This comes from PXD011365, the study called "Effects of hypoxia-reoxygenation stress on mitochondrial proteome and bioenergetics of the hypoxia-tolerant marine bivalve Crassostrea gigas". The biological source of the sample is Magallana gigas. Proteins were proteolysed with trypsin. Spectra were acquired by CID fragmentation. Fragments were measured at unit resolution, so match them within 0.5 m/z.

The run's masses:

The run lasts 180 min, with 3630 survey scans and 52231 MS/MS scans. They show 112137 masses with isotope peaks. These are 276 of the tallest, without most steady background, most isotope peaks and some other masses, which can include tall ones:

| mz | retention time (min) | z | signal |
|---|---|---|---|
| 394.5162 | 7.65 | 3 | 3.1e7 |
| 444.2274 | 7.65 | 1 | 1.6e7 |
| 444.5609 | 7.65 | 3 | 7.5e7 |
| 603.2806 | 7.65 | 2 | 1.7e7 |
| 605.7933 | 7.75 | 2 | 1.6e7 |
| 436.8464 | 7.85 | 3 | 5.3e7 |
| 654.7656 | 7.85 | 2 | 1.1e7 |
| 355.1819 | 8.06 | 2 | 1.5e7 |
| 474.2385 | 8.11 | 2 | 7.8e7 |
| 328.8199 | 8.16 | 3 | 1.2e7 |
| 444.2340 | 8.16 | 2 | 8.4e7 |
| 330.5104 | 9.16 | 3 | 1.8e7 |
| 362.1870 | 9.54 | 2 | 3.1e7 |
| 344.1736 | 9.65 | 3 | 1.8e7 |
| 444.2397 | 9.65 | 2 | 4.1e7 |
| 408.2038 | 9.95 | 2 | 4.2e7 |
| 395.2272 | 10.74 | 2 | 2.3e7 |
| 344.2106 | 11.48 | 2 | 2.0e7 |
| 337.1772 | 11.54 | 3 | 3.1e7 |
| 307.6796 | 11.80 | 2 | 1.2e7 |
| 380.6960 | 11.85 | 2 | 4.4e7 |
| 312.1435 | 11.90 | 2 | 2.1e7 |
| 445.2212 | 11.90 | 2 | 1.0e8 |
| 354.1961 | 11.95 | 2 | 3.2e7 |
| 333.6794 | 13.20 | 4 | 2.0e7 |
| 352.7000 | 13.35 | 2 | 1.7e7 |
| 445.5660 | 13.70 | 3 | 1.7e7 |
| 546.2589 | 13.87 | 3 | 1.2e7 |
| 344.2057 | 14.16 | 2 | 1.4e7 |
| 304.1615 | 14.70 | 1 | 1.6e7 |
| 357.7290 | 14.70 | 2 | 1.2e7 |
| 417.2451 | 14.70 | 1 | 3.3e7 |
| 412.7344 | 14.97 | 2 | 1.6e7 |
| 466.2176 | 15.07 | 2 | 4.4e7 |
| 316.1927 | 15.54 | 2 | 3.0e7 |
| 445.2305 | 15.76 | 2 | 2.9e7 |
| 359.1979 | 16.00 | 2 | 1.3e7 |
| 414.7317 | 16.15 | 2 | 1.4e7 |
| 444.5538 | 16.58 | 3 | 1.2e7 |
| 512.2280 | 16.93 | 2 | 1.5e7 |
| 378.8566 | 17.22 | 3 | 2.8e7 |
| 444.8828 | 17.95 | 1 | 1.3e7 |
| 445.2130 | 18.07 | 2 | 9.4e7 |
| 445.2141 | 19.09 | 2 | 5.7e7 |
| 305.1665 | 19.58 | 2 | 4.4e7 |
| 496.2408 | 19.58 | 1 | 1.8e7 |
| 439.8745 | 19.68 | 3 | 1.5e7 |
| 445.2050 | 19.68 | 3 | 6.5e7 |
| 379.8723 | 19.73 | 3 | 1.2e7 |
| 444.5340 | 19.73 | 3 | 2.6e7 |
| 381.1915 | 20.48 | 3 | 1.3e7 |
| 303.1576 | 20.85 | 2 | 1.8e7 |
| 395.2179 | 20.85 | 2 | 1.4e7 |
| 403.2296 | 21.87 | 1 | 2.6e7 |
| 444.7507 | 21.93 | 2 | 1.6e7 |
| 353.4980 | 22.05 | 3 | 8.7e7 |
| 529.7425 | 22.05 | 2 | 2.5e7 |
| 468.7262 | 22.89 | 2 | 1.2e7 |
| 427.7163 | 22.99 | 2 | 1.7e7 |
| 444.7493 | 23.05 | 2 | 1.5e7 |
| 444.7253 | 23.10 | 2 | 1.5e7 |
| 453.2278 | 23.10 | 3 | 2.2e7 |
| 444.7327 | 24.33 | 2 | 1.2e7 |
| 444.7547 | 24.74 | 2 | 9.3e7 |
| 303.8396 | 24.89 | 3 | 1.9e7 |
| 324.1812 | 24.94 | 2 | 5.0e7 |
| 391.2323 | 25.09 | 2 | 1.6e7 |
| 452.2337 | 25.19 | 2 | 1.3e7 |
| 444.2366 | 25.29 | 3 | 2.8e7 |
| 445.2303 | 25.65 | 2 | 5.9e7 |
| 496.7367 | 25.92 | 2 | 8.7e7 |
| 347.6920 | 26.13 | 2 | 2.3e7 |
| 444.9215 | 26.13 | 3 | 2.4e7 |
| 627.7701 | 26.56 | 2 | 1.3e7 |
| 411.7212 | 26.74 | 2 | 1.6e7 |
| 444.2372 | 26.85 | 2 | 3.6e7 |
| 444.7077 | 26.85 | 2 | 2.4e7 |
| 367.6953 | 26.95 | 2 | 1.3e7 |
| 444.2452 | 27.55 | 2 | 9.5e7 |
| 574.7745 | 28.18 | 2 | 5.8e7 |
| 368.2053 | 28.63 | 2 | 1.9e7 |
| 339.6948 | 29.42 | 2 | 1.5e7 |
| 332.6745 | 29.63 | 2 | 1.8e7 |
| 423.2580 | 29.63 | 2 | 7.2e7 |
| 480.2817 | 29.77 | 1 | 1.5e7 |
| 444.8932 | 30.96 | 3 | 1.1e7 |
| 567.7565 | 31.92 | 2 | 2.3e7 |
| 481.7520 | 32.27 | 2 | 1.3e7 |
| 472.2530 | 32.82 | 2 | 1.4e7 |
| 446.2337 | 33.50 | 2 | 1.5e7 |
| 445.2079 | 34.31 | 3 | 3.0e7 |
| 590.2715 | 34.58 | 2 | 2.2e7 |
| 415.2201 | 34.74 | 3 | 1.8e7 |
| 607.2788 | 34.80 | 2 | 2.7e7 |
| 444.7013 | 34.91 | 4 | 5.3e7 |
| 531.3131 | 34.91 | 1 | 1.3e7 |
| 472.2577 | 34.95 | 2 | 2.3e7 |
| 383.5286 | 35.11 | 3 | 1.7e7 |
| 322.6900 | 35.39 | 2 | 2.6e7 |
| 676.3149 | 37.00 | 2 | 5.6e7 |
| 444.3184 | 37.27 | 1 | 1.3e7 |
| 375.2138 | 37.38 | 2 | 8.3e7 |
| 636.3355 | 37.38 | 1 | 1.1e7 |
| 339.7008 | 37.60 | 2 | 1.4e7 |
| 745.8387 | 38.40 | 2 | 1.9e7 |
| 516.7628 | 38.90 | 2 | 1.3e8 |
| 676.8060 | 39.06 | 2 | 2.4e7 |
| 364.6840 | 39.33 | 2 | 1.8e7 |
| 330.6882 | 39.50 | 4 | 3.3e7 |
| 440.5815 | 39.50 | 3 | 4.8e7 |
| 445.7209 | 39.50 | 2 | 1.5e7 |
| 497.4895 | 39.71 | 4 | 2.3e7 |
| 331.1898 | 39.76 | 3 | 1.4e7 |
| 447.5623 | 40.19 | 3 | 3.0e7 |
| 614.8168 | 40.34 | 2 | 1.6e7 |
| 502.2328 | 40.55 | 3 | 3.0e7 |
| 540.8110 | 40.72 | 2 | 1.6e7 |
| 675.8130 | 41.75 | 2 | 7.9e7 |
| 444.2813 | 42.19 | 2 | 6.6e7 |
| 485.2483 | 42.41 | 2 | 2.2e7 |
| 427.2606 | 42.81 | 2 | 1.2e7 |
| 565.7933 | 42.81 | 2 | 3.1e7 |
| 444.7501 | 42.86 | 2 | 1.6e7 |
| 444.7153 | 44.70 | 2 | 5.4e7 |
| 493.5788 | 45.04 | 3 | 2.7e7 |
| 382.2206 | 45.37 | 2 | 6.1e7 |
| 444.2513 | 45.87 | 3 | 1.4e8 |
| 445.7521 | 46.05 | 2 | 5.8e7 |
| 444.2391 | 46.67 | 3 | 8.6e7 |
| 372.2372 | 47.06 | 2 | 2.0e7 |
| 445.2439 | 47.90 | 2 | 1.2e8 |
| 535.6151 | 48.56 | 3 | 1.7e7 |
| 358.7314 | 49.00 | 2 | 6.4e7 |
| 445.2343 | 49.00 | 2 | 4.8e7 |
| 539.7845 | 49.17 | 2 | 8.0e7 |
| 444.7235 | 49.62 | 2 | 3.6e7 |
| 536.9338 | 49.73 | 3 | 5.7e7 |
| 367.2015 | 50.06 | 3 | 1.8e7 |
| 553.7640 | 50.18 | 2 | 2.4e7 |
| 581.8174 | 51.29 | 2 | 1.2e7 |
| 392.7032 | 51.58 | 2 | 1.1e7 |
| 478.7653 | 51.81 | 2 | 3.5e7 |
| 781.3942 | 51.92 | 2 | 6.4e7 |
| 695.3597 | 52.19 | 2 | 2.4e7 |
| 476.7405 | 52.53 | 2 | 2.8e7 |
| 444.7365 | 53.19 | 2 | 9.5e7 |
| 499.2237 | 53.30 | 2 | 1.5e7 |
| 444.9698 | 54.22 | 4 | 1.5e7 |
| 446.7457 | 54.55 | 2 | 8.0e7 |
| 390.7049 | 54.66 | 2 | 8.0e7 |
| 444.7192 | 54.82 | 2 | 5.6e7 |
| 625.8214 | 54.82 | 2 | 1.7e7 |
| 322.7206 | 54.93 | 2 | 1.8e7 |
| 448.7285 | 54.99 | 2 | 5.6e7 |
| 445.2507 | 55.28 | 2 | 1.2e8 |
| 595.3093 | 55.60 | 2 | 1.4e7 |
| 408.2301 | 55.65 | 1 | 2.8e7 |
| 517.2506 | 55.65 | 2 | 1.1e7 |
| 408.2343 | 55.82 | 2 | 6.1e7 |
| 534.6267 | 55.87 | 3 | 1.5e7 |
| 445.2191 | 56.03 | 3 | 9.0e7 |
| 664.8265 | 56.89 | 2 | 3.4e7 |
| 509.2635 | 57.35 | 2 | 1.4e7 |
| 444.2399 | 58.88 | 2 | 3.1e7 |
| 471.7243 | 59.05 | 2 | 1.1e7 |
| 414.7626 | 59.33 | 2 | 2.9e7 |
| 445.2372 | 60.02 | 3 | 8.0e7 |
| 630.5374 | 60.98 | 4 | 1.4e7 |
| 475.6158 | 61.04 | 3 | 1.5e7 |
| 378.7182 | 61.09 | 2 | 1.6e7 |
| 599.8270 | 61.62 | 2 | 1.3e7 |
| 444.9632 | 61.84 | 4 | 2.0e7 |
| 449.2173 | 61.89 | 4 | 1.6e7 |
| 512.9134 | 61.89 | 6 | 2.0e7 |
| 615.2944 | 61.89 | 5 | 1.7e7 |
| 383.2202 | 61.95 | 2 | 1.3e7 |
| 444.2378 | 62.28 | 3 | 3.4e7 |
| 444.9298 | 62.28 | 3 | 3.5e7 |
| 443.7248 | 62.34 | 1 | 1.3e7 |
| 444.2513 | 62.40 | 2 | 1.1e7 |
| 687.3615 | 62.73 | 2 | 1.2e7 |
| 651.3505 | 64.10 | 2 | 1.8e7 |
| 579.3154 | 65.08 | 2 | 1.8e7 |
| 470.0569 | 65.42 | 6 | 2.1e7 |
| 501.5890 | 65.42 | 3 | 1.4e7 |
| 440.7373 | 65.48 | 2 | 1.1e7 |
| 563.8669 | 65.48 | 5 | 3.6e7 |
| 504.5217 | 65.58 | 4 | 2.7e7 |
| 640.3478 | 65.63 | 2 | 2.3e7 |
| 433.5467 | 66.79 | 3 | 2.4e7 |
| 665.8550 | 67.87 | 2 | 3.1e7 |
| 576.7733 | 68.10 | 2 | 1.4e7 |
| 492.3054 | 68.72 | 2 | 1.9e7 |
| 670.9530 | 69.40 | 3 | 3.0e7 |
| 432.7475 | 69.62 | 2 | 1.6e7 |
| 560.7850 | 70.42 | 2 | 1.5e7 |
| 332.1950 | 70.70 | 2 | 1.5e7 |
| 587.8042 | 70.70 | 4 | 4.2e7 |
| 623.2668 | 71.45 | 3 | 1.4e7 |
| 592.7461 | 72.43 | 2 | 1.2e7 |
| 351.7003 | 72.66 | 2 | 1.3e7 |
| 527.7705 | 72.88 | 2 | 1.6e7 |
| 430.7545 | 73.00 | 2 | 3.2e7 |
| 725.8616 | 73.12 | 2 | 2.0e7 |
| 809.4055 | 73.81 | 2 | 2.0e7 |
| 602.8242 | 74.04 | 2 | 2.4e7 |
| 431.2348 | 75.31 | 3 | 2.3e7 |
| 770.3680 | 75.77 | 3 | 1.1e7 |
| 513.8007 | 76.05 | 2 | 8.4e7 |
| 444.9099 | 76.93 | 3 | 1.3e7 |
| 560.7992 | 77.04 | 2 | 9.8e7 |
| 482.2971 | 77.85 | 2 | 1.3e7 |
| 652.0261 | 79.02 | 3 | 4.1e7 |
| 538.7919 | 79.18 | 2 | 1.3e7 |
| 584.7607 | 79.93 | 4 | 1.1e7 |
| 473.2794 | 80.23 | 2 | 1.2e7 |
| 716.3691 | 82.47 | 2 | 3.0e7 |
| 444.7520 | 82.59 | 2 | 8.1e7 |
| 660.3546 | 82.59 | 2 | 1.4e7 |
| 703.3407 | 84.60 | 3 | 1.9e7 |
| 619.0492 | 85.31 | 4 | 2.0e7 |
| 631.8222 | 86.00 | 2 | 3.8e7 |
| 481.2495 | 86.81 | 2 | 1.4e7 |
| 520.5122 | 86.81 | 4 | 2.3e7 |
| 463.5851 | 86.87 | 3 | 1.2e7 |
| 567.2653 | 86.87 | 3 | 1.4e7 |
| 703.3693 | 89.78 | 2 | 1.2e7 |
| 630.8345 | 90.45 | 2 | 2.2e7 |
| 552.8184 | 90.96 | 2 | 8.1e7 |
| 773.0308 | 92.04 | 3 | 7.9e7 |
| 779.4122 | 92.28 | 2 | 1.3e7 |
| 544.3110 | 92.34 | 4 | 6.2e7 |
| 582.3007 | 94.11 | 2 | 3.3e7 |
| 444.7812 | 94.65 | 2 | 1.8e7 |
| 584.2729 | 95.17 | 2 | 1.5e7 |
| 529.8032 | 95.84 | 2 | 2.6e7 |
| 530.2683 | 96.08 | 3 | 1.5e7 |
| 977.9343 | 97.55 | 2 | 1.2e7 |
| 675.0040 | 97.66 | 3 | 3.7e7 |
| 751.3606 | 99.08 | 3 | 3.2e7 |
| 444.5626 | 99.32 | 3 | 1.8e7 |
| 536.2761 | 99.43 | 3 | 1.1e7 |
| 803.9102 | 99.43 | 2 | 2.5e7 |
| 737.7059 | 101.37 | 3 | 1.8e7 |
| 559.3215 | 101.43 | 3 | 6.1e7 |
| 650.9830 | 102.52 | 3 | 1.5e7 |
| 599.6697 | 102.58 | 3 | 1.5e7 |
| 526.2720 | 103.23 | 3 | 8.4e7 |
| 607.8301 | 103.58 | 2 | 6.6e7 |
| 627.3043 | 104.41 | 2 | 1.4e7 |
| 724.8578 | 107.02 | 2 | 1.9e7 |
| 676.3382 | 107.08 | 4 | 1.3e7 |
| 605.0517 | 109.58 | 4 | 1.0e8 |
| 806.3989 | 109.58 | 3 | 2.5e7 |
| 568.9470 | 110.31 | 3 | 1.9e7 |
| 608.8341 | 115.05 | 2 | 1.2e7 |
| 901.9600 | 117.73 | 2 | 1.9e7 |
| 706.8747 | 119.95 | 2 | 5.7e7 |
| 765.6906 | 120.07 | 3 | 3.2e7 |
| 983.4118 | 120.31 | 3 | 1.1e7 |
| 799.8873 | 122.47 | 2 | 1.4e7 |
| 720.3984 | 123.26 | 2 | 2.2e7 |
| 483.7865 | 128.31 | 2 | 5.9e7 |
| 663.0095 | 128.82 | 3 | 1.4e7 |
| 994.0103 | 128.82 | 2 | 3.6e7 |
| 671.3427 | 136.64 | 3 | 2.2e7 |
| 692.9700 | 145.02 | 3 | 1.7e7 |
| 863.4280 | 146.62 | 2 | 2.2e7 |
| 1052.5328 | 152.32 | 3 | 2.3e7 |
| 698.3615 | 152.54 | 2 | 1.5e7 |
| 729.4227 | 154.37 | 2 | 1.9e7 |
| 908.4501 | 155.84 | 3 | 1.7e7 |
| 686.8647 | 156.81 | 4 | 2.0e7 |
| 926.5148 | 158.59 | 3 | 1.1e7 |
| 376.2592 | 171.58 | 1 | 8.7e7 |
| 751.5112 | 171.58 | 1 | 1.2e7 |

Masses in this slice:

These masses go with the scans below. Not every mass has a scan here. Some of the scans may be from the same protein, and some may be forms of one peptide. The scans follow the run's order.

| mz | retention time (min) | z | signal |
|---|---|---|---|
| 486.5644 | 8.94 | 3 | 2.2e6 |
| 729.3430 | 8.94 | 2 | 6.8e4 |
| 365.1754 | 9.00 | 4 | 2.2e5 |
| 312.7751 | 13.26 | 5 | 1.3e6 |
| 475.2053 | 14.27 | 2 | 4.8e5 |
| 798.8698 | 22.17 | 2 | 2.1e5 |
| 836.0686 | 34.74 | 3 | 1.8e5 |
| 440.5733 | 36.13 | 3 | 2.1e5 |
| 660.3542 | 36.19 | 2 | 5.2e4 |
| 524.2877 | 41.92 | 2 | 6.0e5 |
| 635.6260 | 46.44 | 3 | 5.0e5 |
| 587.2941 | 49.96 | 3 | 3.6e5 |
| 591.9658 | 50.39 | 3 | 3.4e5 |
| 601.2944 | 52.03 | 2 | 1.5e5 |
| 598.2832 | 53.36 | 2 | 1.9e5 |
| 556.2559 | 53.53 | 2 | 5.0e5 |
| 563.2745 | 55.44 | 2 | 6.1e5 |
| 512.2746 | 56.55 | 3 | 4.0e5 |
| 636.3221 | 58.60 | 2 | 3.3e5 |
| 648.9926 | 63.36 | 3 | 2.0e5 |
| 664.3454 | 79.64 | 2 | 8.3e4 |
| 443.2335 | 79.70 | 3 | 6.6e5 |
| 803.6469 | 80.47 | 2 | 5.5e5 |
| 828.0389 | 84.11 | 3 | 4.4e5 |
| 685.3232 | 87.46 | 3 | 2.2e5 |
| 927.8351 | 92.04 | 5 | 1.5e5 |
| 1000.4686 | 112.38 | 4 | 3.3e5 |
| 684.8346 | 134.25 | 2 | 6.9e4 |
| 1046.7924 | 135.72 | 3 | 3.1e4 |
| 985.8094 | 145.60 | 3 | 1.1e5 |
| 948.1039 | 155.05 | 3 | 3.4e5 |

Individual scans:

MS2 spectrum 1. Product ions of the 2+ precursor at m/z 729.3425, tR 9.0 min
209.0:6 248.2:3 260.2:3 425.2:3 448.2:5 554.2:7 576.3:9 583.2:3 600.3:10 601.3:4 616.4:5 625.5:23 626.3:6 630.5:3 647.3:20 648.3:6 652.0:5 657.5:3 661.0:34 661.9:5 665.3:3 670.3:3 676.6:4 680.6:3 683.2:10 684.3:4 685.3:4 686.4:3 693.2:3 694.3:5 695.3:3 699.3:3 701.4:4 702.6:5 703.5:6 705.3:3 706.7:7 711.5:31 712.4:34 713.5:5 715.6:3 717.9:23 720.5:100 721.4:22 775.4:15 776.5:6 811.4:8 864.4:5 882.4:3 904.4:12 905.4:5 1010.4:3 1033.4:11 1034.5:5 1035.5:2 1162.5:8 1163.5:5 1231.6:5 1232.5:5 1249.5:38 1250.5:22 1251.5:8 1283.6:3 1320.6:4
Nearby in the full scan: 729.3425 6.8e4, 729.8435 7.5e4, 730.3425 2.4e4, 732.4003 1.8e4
Peaks accounted for: y4 448.2, y5 +Q 576.3, y6 +A 647.3, y7 +K 775.4, y8 +E 904.4, y9 +E 1033.4, y10 +E 1162.5, y11 +S 1249.5, y11++ 625.5, y12 +A 1320.6, y12++ 661.0, b2 +HA 209.0, b4 +SE 425.2, b5 +E 554.2, b6 +E 683.2, b7 +K 811.4, b8 +A 882.4, b9 +Q 1010.4, b12 +MAA 1283.6, y11-H2O 1231.6, b6-H2O 665.3, b8-H2O 864.4, precursor-H2O++ 720.5, y6 13C 648.3, b6 13C 684.3, y7 13C 776.5, y8 13C 905.4, y9 13C 1034.5, y10 13C 1163.5, y11 13C 1250.5
Proposed peptides: {"HASEEEKAQMAAR": "very strong, 99%"}
Source protein: Radixin (CGI_10017309, K1PUJ1, Magallana gigas)

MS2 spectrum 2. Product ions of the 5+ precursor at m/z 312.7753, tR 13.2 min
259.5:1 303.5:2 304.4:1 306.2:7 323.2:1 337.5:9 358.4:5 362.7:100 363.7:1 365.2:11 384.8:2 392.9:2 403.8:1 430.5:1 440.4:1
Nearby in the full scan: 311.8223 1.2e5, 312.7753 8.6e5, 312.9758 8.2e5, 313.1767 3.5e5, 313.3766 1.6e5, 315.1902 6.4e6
Peaks accounted for: -
Proposed peptides: {"TGPC[+57.0215]INSELSKILK": "very weak, 35%"}
Source protein: Uncharacterized protein (A0A8W8NUM8, Magallana gigas), if the peptide is right

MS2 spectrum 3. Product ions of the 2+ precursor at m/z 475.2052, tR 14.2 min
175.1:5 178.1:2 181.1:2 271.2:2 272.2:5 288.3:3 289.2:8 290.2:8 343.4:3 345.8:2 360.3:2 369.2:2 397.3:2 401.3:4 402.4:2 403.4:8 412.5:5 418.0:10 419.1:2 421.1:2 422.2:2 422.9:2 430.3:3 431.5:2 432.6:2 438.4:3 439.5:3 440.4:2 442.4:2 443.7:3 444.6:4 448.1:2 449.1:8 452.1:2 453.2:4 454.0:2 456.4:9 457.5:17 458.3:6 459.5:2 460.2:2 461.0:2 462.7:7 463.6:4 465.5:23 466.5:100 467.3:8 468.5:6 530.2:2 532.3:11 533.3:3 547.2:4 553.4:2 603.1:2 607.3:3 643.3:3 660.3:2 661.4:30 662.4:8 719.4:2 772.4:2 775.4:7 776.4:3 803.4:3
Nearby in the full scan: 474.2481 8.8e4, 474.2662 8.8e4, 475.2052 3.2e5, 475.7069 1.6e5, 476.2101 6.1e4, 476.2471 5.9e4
Peaks accounted for: y1 +R 175.1, y2 +D 290.2, y3 +I 403.4, y4 +E 532.3, y5 +E 661.4, b2 +C[+57.0215]Q 289.2, b3 +E 418.0, b4 +E 547.2, b5 +I 660.3, b6 +D 775.4, y6-NH3 772.4, b3-NH3 401.3, b4-NH3 530.2, precursor-H2O++ 466.5, b3 13C 419.1, y4 13C 533.3, y5 13C 662.4, b6 13C 776.4
Proposed peptides: {"C[+57.0215]QEEIDR": "strong, 95%"}
Source protein: Steroid 21-hydroxylase (A0A8W8IQX7, Magallana gigas)

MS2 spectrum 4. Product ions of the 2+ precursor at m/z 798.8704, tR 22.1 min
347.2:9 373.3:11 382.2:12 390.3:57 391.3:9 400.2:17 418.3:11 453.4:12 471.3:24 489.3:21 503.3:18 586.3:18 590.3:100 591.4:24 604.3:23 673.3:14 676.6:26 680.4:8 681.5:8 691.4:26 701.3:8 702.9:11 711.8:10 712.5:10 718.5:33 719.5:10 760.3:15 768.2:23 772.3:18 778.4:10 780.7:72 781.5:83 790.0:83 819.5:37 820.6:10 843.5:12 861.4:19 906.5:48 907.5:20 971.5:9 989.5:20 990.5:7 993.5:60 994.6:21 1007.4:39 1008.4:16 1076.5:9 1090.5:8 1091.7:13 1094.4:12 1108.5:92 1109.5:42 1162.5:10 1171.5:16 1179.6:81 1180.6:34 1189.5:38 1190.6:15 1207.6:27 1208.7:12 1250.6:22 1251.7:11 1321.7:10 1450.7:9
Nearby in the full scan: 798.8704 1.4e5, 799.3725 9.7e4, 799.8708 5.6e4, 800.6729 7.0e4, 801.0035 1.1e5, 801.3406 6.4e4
Peaks accounted for: y3 +NEK 390.3, y4 +I 503.3, y5 +S 590.3, y6 +Q 718.5, y7 +T 819.5, y8 +S 906.5, y9 +S 993.5, y10 +D 1108.5, y11 +A 1179.6, y12 +A 1250.6, y13++ +T 676.6, y14++ +A 711.8, b4 347.2, b5 +A 418.3, b6 +A 489.3, b7 +D 604.3, b8 +S 691.4, b9 +S 778.4, b11 +TQ 1007.4, b12 +S 1094.4, b13 +I 1207.6, b14 +N 1321.7, b15 +E 1450.7, y6-NH3 701.3, y10-H2O 1090.5, y11-NH3 1162.5, b5-H2O 400.2, b6-H2O 471.3, b7-H2O 586.3, b8-H2O 673.3, b9-H2O 760.3, b10-H2O 861.4, b11-H2O 989.5, b12-H2O 1076.5, b13-H2O 1189.5, precursor-H2O++ 790.0, y3 13C 391.3, y5 13C 591.4, y6 13C 719.5, y7 13C 820.6, y8 13C 907.5, y9 13C 994.6, b11 13C 1008.4, y10 13C 1109.5, y11 13C 1180.6, b13-H2O 13C 1190.6, b13 13C 1208.7, y12 13C 1251.7
Proposed peptides: {"SSATAADSSTQSINEK": "very strong, 99%"}
Source protein: Sarcalumenin (CGI_10008403, K1RH18, Magallana gigas)

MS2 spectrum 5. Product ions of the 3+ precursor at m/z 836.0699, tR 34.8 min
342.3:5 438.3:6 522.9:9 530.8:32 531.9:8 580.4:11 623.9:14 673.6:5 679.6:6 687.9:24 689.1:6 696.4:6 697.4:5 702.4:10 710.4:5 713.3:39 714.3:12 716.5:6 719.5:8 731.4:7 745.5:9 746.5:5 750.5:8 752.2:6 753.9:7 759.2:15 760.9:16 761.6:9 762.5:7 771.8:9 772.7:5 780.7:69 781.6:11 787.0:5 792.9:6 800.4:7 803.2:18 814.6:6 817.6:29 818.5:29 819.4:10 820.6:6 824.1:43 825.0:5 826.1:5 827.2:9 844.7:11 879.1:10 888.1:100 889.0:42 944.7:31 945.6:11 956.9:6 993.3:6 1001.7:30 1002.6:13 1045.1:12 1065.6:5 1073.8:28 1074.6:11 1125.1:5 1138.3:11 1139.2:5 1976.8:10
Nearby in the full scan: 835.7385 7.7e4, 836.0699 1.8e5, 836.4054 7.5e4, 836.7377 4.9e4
Peaks accounted for: y7 719.5, y8++ +R 438.3, y10++ +GQ 530.8, y11++ +V 580.4, y12++ +S 623.9, y13++ +Q 687.9, y15++ +GQ 780.7, y16++ +Q 844.7, y17++ +S 888.1, y18++ +L 944.7, y19++ +N 1001.7, y20++ +S 1045.1, y21++ +G 1073.8, y22++ +E 1138.3, y22+++ 759.2, y23+++ +T 792.9, b7 731.4, y7-NH3 702.4, y17-H2O++ 879.1, b3-H2O 342.3, b7-H2O 713.3, b8-H2O 800.4, b7-H2O 13C 714.3
Proposed peptides: {"ETEGSNLSQGQQSVGQRPVSSSSR isolated at M+1": "very strong, 99%"}
Source protein: B30.2/SPRY domain-containing protein (A0A8W8KIB7, Magallana gigas)

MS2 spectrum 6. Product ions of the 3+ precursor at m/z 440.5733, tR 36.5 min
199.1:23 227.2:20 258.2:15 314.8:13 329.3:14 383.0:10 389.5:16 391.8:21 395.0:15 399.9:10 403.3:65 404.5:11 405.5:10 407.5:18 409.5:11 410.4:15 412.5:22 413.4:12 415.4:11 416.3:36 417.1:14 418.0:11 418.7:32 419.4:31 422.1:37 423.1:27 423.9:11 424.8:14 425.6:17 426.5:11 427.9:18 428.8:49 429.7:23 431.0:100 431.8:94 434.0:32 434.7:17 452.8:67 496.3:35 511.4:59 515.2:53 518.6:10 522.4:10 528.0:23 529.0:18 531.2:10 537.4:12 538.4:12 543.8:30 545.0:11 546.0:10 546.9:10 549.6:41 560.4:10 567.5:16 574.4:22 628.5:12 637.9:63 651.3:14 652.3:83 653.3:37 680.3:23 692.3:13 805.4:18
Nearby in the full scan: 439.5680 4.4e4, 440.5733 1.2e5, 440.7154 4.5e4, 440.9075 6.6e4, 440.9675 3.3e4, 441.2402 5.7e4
Peaks accounted for: y3 +PGR 329.3, y4 +S 416.3, y5 +V 515.2, y6 +I 628.5, y6++ 314.8, b6 692.3, b7 +I 805.4, b7++ 403.3, b8++ +V 452.8, b9++ +S 496.3, precursor-H2O+++ 434.7, y4 13C 417.1
Proposed peptides: {"SRPTSYIVSPGR": "very strong, 99%"}
Source protein: non-specific protein-tyrosine kinase (CGI_10014126, K1P9Y6, Magallana gigas)

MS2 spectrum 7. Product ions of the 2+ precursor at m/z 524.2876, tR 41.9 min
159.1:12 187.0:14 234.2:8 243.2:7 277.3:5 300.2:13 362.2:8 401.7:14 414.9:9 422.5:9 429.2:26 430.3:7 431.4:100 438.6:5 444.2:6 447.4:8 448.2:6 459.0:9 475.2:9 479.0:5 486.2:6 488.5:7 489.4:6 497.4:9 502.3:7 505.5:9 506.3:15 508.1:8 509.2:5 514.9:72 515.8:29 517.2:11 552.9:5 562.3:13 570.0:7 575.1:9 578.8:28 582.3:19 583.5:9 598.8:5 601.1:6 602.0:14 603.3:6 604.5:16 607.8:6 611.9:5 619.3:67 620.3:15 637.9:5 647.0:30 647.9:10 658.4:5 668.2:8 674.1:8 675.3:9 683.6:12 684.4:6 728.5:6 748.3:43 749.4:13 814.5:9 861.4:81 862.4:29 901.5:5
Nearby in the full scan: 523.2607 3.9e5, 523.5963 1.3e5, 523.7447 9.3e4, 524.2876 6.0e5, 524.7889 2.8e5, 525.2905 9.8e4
Peaks accounted for: y2 +SK 234.2, y3 +Q 362.2, y4 +I 475.2, y5 +S 562.3, y6 +G 619.3, y7 +E 748.3, y8 +L 861.4, y8++ 431.4, b2 +SV 187.0, b3 +L 300.2, b4 +E 429.2, b5 +G 486.2, b8 +SIQ 814.5, b9 +S 901.5, a2 159.1, a7 658.4, precursor-H2O++ 514.9, b4 13C 430.3, y6 13C 620.3, y7 13C 749.4, y8 13C 862.4
Proposed peptides: {"SVLEGSIQSK": "very strong, 99%"}
Source protein: Carnitine O-acetyltransferase (A0A8W8L6K9, Magallana gigas)

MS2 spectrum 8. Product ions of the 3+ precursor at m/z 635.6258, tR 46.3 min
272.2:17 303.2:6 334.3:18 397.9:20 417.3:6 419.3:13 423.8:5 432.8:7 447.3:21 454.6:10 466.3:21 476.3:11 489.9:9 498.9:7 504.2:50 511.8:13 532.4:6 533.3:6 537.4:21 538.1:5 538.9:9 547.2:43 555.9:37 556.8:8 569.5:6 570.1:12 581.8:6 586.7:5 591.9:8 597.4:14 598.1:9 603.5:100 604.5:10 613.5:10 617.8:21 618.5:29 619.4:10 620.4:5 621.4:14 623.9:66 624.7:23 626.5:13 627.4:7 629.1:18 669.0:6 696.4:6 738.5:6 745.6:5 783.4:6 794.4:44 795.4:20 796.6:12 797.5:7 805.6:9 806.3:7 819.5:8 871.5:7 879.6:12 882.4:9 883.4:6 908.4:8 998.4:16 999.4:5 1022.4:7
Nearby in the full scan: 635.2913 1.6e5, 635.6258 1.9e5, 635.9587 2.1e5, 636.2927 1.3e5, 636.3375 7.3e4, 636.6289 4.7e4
Peaks accounted for: -
Proposed peptides: not identified

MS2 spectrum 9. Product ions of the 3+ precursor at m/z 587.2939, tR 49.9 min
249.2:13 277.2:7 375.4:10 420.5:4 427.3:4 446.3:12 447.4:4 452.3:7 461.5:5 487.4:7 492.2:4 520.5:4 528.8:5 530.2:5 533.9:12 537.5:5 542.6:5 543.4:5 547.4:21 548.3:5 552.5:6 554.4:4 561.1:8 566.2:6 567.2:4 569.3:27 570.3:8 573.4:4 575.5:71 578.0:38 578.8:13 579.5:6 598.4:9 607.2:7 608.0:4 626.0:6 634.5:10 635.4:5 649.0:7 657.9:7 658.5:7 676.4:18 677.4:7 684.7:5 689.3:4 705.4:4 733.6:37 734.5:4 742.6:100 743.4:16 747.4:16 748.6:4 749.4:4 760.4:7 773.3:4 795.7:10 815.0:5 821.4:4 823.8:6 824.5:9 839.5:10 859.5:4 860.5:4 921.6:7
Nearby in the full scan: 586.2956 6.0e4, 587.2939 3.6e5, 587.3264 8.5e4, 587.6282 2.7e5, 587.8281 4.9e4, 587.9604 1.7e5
Peaks accounted for: y4 446.3, y5 +T 547.4, y6 +E 676.4, y7 +Y 839.5, y13++ 742.6, b2 +LY 277.2, b6 749.4, b8 +AT 921.6, b11++ +YET 657.9, y13-H2O++ 733.6, b9-H2O++ 533.9, b10-H2O++ 598.4, a2 249.2, y3 or b6++ 375.4, y4 13C 447.4, y5 13C 548.3, y6 13C 677.4
Proposed peptides: {"LYSKPC[+57.0215]ATYETASLR": "very strong, 99%"}
Source protein: Carnitine O-acetyltransferase (A0A8W8L6K9, Magallana gigas)

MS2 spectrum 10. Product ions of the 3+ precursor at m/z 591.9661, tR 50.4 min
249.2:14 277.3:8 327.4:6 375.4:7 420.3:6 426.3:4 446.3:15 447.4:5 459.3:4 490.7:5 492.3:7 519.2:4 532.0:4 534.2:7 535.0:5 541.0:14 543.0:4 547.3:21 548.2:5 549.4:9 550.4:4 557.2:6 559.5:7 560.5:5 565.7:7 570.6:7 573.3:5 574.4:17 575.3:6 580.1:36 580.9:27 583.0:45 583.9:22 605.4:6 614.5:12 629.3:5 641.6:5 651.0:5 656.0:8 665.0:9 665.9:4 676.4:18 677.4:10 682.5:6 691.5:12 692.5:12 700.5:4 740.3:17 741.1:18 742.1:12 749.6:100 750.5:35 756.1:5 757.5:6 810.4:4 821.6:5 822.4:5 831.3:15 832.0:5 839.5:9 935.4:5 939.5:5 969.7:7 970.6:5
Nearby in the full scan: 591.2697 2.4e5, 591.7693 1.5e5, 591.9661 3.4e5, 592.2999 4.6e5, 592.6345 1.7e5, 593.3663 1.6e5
Compared with scan 9, this peptide measures about 14.02 Da heavier. The peaks in common include scan 9's b2, y4, y5, y6 and y7. Moved by the same mass, divided by the ion's charge: that scan's b8 to 935.4, b11++ to 665.0, y13++ to 749.6.
Peaks accounted for: y3 +SLR 375.4, y4 +A 446.3, y5 +T 547.3, y6 +E 676.4, y7 +Y 839.5, y7++ 420.3, y13++ 749.6, y14++ +Y 831.3, b2 +LY 277.3, b4 +SK 492.3, b8 935.4, b10++ +YE 614.5, b11++ +T 665.0, b12++ +A 700.5, b9-H2O++ 541.0, b12-H2O++ 691.5, a2 249.2, y4 13C 447.4, y5 13C 548.2
Proposed peptides: {"LYSKPC[+71.0371]ATYETASLR": "moderate, 65%"}
Source protein: Carnitine O-acetyltransferase (A0A8W8L6K9, Magallana gigas), if the peptide is right

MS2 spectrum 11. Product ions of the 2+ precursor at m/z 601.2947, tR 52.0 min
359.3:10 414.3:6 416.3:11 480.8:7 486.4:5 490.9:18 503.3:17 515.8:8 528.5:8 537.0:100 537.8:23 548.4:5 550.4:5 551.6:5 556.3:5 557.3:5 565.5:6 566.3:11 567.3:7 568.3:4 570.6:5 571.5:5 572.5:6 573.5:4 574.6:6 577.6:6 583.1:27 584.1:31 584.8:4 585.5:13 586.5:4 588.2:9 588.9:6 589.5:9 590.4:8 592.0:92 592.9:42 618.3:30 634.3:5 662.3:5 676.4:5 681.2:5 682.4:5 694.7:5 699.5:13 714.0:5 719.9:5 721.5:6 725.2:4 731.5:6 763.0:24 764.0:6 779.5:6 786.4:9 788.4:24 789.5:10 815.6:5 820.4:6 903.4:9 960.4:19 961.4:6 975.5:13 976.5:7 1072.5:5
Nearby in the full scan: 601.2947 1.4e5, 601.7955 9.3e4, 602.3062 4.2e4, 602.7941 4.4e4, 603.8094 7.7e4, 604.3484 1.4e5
Peaks accounted for: y3 +PSR 359.3, y4 +G 416.3, y5 +S 503.3, y6 +D 618.3, y7 +L 731.5, y8 +G 788.4, y9 +D 903.4, y10 +G 960.4, y10++ 480.8, y11++ +L 537.0, b5 414.3, b8 +GLD 699.5, b9 +S 786.4, b7-H2O 566.3, precursor-H2O++ 592.0, y8 13C 789.5, y10 13C 961.4
Proposed peptides: {"GALGDGLDSGPSR": "very strong, 99%"}
Source protein: non-specific protein-tyrosine kinase (CGI_10014126, K1P9Y6, Magallana gigas)

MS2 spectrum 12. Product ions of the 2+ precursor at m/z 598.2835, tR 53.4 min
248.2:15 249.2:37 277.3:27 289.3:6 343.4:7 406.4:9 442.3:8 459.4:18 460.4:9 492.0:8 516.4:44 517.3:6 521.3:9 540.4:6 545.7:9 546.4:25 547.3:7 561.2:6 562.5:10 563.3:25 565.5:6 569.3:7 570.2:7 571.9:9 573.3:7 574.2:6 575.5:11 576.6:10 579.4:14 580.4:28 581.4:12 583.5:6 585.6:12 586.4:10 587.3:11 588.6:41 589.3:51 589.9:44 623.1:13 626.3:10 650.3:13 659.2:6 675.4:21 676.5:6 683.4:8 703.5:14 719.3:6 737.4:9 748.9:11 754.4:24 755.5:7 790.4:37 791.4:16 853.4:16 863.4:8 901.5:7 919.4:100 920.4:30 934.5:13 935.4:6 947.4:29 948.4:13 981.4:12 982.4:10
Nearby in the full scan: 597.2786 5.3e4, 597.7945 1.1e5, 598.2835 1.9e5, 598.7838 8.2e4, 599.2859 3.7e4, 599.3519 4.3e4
Peaks accounted for: y2 +NR 289.3, y4 +GL 459.4, y5 +S 546.4, y6 +E 675.4, y7 +D 790.4, y8 +E 919.4, b2 +YL 277.3, b3 +E 406.4, b4 +D 521.3, b5 +E 650.3, b6 +S 737.4, y4-NH3 442.3, y8-H2O 901.5, b6-H2O 719.3, a2 249.2, precursor-H2O++ 589.3, y5 13C 547.3, y6 13C 676.5, y7 13C 791.4, y8 13C 920.4
Proposed peptides: {"YLEDESGLNR": "very strong, 99%"}
Source protein: Septin-2 (CGI_10024245, K1PY30, Magallana gigas)

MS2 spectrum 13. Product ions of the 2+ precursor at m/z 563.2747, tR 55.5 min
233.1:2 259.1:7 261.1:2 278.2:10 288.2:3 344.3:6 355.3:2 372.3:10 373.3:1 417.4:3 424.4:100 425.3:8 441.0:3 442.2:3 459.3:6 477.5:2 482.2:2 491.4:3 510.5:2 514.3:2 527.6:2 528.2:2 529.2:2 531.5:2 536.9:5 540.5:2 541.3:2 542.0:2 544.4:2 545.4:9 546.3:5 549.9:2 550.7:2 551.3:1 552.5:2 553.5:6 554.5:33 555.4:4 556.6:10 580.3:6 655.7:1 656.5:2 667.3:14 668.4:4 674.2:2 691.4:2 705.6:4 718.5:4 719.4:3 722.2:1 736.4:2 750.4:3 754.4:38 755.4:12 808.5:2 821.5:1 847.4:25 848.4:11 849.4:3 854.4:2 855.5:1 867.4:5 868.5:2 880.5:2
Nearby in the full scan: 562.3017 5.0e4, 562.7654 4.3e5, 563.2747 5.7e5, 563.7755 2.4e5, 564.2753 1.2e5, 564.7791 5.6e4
Peaks accounted for: -
Proposed peptides: unknown

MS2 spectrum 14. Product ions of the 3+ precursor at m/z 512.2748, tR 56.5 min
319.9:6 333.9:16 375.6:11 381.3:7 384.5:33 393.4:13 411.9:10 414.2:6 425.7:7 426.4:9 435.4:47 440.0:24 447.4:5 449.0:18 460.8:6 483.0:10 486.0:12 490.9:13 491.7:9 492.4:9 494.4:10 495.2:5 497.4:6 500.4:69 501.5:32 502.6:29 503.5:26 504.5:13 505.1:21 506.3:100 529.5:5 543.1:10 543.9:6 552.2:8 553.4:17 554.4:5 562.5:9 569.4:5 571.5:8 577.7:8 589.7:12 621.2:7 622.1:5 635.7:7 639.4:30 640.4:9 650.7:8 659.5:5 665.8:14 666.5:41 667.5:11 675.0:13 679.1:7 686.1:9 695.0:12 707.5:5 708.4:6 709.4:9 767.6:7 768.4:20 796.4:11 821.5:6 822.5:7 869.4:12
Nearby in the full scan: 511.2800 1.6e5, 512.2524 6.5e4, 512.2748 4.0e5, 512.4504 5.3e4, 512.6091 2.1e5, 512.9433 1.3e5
Peaks accounted for: -
Proposed peptides: no peptide assigned

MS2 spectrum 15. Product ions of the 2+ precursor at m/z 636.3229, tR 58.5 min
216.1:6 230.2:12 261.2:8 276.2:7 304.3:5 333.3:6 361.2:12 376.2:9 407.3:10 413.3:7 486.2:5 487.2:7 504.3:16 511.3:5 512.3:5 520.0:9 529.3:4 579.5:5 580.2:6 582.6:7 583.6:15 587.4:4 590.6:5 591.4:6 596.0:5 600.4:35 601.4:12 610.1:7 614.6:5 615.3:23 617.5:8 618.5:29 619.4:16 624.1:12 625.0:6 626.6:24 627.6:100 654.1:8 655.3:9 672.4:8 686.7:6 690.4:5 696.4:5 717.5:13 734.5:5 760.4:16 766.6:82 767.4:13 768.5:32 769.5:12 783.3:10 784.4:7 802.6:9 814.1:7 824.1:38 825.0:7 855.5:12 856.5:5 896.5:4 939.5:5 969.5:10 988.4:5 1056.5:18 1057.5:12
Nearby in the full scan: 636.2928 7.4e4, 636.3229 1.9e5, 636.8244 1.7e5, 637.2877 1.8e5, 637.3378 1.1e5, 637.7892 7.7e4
Peaks accounted for: y2 +WK 333.3, y5 +PGL 600.4, y7 +PA 768.5, y8 +S 855.5, y9 +N 969.5, y10 +S 1056.5, y11++ +T 579.5, b2 +NT 216.1, b5 +SNS 504.3, b7 +PA 672.4, b10 +PGL 939.5, y10-H2O++ 520.0, b5-NH3 487.2, b7-NH3 655.3, precursor-H2O++ 627.6, y5 13C 601.4, y7 13C 769.5, y8 13C 856.5, y10 13C 1057.5
Proposed peptides: {"NTSNSPAPGLWK": "very strong, 99%"}
Source protein: non-specific protein-tyrosine kinase (CGI_10014126, K1P9Y6, Magallana gigas)

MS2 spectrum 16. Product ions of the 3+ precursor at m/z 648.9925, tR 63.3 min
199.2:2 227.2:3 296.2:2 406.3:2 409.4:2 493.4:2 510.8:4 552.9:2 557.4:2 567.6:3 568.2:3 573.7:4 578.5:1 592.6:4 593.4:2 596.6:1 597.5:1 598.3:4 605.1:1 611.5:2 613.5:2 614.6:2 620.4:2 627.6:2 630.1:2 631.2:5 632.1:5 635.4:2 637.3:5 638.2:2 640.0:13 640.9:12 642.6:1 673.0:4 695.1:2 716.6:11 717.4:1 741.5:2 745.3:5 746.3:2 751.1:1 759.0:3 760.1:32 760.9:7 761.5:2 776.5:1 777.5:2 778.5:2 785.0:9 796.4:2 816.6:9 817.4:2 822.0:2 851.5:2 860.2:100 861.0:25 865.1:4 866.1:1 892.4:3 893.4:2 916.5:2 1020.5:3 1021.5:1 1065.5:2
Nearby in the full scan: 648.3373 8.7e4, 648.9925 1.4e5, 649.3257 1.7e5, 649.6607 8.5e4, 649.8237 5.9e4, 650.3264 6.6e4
Peaks accounted for: y10++ 557.4, y12++ +C[+57.0215]A 673.0, y13++ +S 716.6, y14++ +S 760.1, y15++ +I 816.6, y16++ +S 860.2, y17++ +I 916.5, b2 +II 227.2, b15++ 785.0, b3-H2O 296.2, b4-H2O 409.4, a2 199.2
Proposed peptides: {"IISISSC[+57.0215]AQSHPSSIAMR": "very strong, 99%"}
Source protein: AB hydrolase-1 domain-containing protein (A0A8W8KUF1, Magallana gigas)

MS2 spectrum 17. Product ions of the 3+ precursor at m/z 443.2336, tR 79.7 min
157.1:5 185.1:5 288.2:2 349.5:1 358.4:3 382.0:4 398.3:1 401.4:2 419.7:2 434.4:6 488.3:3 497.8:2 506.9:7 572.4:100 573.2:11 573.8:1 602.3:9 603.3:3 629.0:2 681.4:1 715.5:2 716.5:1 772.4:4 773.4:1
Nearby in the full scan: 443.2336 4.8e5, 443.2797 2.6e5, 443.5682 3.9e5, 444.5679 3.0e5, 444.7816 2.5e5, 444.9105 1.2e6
Peaks accounted for: y6 681.4, y9++ +EAM 506.9, y10++ +M 572.4, y10+++ 382.0, y11++ +L 629.0, b2 +AL 185.1, a2 157.1, a5 488.3
Proposed peptides: {"ALMEAMANIHVK": "strong, 90%"}
Source protein: Radixin (CGI_10017309, K1PUJ1, Magallana gigas)

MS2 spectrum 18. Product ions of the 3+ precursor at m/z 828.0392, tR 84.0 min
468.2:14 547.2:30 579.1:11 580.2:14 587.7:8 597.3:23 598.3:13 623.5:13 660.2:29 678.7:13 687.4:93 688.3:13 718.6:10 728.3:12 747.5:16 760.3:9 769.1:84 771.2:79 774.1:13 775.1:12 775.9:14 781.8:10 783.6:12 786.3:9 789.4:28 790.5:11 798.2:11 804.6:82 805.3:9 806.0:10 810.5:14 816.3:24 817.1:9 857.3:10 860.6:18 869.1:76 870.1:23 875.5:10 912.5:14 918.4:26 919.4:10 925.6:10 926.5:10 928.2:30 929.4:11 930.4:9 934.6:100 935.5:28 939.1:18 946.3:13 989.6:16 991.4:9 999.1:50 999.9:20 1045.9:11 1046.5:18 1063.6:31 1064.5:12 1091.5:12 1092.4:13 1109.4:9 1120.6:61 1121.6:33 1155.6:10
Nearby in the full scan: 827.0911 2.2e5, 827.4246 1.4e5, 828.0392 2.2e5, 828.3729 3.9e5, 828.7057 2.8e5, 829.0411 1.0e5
Peaks accounted for: y4 547.2, y5 +L 660.2, y6 +E 789.4, y7 +E 918.4, y8 +Q 1046.5, y11++ +KAQ 687.4, y12++ +Y 769.1, y13++ +A 804.6, y14++ +E 869.1, y15++ +M 934.6, y16++ +E 999.1, y17++ +E 1063.6, y18++ +N 1120.6, b8 946.3, b9 +Y 1109.4, b4-H2O 468.2, b6-H2O 728.3, b7-H2O 857.3, b9-NH3 1092.4, y10++ or y15+++ 623.5, y6 13C 790.5, y7 13C 919.4
Proposed peptides: {"ELNEEMEAYKAQQEELDEQR": "very strong, 99%"}
Source protein: Radixin (CGI_10017309, K1PUJ1, Magallana gigas)

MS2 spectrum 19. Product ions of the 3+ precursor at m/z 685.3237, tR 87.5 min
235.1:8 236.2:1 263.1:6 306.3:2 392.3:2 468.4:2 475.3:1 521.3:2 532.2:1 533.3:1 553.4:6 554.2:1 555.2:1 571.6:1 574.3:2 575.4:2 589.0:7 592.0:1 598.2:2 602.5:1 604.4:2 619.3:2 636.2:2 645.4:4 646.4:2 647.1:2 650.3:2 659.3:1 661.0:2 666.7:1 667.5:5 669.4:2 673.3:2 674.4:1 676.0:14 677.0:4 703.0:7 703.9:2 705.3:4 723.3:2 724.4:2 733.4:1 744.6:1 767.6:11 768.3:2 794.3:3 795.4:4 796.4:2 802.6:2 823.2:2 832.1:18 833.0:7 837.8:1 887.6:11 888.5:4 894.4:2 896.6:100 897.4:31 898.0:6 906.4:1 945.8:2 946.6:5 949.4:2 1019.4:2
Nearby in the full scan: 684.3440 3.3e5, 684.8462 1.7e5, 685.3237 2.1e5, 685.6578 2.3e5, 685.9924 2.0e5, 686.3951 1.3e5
Peaks accounted for: y8++ 468.4, y10++ +GI 553.4, y13++ +DLA 703.0, y14++ +E 767.6, y15++ +E 832.1, y16++ +E 896.6, b2 +YV 263.1, b5 +EEE 650.3, y16-H2O++ 887.6, a2 235.1
Proposed peptides: {"YVEEEDLAGIGMSKPEMR": "very strong, 99%"}
Source protein: non-specific protein-tyrosine kinase (CGI_10014126, K1P9Y6, Magallana gigas)

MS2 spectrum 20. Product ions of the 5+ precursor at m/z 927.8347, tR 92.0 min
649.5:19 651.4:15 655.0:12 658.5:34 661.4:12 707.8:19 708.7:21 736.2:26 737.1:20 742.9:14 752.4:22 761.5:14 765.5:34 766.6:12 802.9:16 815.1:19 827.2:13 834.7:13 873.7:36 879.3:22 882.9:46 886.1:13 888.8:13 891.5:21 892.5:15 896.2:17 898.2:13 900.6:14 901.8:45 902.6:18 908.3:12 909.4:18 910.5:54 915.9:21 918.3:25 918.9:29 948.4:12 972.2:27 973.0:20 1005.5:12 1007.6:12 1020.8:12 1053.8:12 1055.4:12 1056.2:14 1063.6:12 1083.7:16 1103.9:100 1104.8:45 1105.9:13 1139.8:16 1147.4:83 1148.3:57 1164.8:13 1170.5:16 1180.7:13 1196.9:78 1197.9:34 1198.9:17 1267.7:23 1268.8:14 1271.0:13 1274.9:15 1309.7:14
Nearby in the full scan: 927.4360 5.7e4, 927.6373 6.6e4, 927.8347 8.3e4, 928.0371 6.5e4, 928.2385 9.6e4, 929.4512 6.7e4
Peaks accounted for: -
Proposed peptides: none found

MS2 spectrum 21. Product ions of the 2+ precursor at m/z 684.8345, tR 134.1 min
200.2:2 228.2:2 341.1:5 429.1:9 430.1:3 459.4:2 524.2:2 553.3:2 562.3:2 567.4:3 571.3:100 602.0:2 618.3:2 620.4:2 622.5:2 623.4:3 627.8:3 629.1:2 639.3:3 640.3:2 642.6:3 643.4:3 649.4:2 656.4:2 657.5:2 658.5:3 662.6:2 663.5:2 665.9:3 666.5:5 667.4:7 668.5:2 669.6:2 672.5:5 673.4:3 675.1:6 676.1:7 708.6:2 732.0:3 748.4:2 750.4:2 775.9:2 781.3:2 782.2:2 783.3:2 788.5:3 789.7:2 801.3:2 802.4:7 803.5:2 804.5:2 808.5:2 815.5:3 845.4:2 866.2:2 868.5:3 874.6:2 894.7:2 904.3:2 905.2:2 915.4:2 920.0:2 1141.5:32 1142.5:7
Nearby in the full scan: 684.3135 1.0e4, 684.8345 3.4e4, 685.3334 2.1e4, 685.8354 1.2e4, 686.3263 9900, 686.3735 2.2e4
Peaks accounted for: y5 639.3, y6 +Y 802.4, y7 +I 915.4, y9 +PE 1141.5, y9++ 571.3, y10++ +L 627.8, b5 567.4, precursor-H2O++ 676.1, y6 13C 803.5, y9 13C 1142.5
Proposed peptides: {"NLPEIYDMFAR": "very strong, 99%"}
Source protein: Neutral and basic amino acid transport protein rBAT (CGI_10008705, K1PSG6, Magallana gigas)

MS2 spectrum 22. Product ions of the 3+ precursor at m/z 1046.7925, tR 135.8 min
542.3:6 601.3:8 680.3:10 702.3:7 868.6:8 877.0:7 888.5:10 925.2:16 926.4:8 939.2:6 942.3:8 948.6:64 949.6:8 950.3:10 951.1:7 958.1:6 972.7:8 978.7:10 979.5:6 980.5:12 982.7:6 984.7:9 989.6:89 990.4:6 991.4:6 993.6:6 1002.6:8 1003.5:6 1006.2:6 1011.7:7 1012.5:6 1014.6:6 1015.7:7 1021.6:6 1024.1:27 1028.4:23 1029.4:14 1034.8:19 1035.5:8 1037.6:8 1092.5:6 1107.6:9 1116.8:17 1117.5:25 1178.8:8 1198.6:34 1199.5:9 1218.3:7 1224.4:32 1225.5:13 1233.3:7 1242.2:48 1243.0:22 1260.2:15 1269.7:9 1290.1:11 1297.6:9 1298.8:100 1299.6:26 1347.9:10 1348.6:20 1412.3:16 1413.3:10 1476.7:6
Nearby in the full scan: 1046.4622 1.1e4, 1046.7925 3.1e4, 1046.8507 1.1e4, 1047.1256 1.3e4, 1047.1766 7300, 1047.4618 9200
Peaks accounted for: y8 925.2, y15++ 877.0, y16++ +F 950.3, y17++ +F 1024.1, y18++ +W 1116.8, y19++ +Y 1198.6, y20++ +S 1242.2, y21++ +L 1298.8, y22++ +V 1348.6, y23++ +Q 1412.3, y24+++ +Q 984.7, b5 542.3, b16++ 989.6, b8-NH3 888.5, y8 13C 926.4
Proposed peptides: {"GEQQVLSYWFFNNNHNFSPGGTC[+57.0215]YDR isolated at M+1": "moderate, 65%"}
Source protein: NADH dehydrogenase [ubiquinone] 1 beta subcomplex subunit 9 (A0A8W8KG45, Magallana gigas), if the peptide is right

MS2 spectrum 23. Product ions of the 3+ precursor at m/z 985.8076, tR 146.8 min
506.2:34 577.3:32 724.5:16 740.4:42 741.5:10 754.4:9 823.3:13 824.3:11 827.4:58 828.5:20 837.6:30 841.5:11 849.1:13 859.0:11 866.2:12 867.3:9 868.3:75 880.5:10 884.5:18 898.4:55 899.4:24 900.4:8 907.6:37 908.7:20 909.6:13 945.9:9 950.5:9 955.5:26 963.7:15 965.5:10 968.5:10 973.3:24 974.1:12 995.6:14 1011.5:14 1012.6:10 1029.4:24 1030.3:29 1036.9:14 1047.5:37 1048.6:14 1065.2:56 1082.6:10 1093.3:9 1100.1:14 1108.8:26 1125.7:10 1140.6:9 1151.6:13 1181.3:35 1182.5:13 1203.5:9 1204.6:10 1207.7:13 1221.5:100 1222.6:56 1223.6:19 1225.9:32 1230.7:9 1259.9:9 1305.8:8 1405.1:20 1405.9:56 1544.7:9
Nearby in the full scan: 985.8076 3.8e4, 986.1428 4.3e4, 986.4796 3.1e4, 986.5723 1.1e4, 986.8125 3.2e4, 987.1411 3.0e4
Peaks accounted for: y4 506.2, y5 +A 577.3, y6 +Y 740.4, y7 +S 827.4, y8 +A 898.4, y9 +L 1011.5, y11 +VL 1223.6, y16++ 868.3, y19++ +IYC[+71.0371] 1093.3, b8 884.5, b9 +Y 1047.5, b10 +C[+71.0371] 1221.5, b13 +PPE 1544.7, b14++ +T 823.3, b19++ 1065.2, b20++ +S 1108.8, b22++ +YA 1225.9, b23++ +C[+57.0215] 1305.8, b25++ +QA 1405.1, b10-H2O 1203.5, b16-H2O++ 907.6, b21-H2O++ 1181.3, b18++ or b9-H2O 1029.4, y6 13C 741.5, y7 13C 828.5, y8 13C 899.4, y9 13C 1012.6, b9 13C 1048.6, b10 13C 1222.6
Proposed peptides: {"EGILNDEIYC[+71.0371]PPETSVLLASYAC[+57.0215]QAK": "weak, 40%"}
Source protein: Radixin (CGI_10017309, K1PUJ1, Magallana gigas), if the peptide is right

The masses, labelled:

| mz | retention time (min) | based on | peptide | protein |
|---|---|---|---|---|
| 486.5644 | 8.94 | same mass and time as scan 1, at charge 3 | HASEEEKAQMAAR | Radixin (K1PUJ1) |
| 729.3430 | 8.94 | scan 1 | HASEEEKAQMAAR | Radixin (K1PUJ1) |
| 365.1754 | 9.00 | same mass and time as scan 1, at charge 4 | HASEEEKAQMAAR | Radixin (K1PUJ1) |
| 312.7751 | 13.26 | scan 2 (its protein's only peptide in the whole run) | TGPC[+57.0215]INSELSKILK (only a guess) | Uncharacterized protein (A0A8W8NUM8), if the peptide is right (rests on one peptide) |
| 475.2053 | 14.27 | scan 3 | C[+57.0215]QEEIDR | Steroid 21-hydroxylase (A0A8W8IQX7) |
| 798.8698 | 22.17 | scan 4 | SSATAADSSTQSINEK | Sarcalumenin (K1RH18) |
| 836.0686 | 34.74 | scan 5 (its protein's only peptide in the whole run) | ETEGSNLSQGQQSVGQRPVSSSSR isolated at M+1 | B30.2/SPRY domain-containing protein (A0A8W8KIB7) (rests on one peptide) |
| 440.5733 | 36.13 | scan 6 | SRPTSYIVSPGR | non-specific protein-tyrosine kinase (K1P9Y6) |
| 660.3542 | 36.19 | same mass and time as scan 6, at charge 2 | SRPTSYIVSPGR | non-specific protein-tyrosine kinase (K1P9Y6) |
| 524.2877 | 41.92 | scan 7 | SVLEGSIQSK | Carnitine O-acetyltransferase (A0A8W8L6K9) |
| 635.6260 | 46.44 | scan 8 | unknown | - |
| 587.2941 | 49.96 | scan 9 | LYSKPC[+57.0215]ATYETASLR | Carnitine O-acetyltransferase (A0A8W8L6K9) |
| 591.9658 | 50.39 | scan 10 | LYSKPC[+71.0371]ATYETASLR (uncertain) | Carnitine O-acetyltransferase (A0A8W8L6K9), if the peptide is right |
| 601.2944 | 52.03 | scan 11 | GALGDGLDSGPSR | non-specific protein-tyrosine kinase (K1P9Y6) |
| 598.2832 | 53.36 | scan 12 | YLEDESGLNR | Septin-2 (K1PY30) |
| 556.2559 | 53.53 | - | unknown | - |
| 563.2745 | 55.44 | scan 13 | unknown | - |
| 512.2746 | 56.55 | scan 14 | unknown | - |
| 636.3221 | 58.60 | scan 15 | NTSNSPAPGLWK | non-specific protein-tyrosine kinase (K1P9Y6) |
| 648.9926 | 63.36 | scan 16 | IISISSC[+57.0215]AQSHPSSIAMR | AB hydrolase-1 domain-containing protein (A0A8W8KUF1) |
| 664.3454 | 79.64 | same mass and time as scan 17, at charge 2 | ALMEAMANIHVK | Radixin (K1PUJ1) |
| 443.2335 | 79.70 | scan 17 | ALMEAMANIHVK | Radixin (K1PUJ1) |
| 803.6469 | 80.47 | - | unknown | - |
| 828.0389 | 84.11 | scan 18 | ELNEEMEAYKAQQEELDEQR | Radixin (K1PUJ1) |
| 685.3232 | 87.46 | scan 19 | YVEEEDLAGIGMSKPEMR | non-specific protein-tyrosine kinase (K1P9Y6) |
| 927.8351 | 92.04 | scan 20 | unknown | - |
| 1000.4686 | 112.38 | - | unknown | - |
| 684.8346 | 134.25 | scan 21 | NLPEIYDMFAR | Neutral and basic amino acid transport protein rBAT (K1PSG6) |
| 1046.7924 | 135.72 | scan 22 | GEQQVLSYWFFNNNHNFSPGGTC[+57.0215]YDR isolated at M+1 (uncertain) | NADH dehydrogenase [ubiquinone] 1 beta subcomplex subunit 9 (A0A8W8KG45), if the peptide is right |
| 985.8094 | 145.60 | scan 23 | EGILNDEIYC[+71.0371]PPETSVLLASYAC[+57.0215]QAK (only a guess) | Radixin (K1PUJ1), if the peptide is right |
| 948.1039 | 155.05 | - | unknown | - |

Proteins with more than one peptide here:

- Scans 1, 17 and 18: 3 peptides of Radixin (CGI_10017309, K1PUJ1, Magallana gigas). These scans cover residues 384-403, 418-430 and 472-483 of its 588 residues. Scan 23 may belong here too.
- Scans 6, 11, 15 and 19: 4 peptides of non-specific protein-tyrosine kinase (CGI_10014126, K1P9Y6, Magallana gigas). These scans cover residues 37-54, 160-171, 481-492 and 1149-1161 of its 1593 residues.
- Scans 7 and 9: 2 peptides of Carnitine O-acetyltransferase (A0A8W8L6K9, Magallana gigas). These scans cover residues 446-460 and 618-627 of its 628 residues. Scan 10 may belong here too.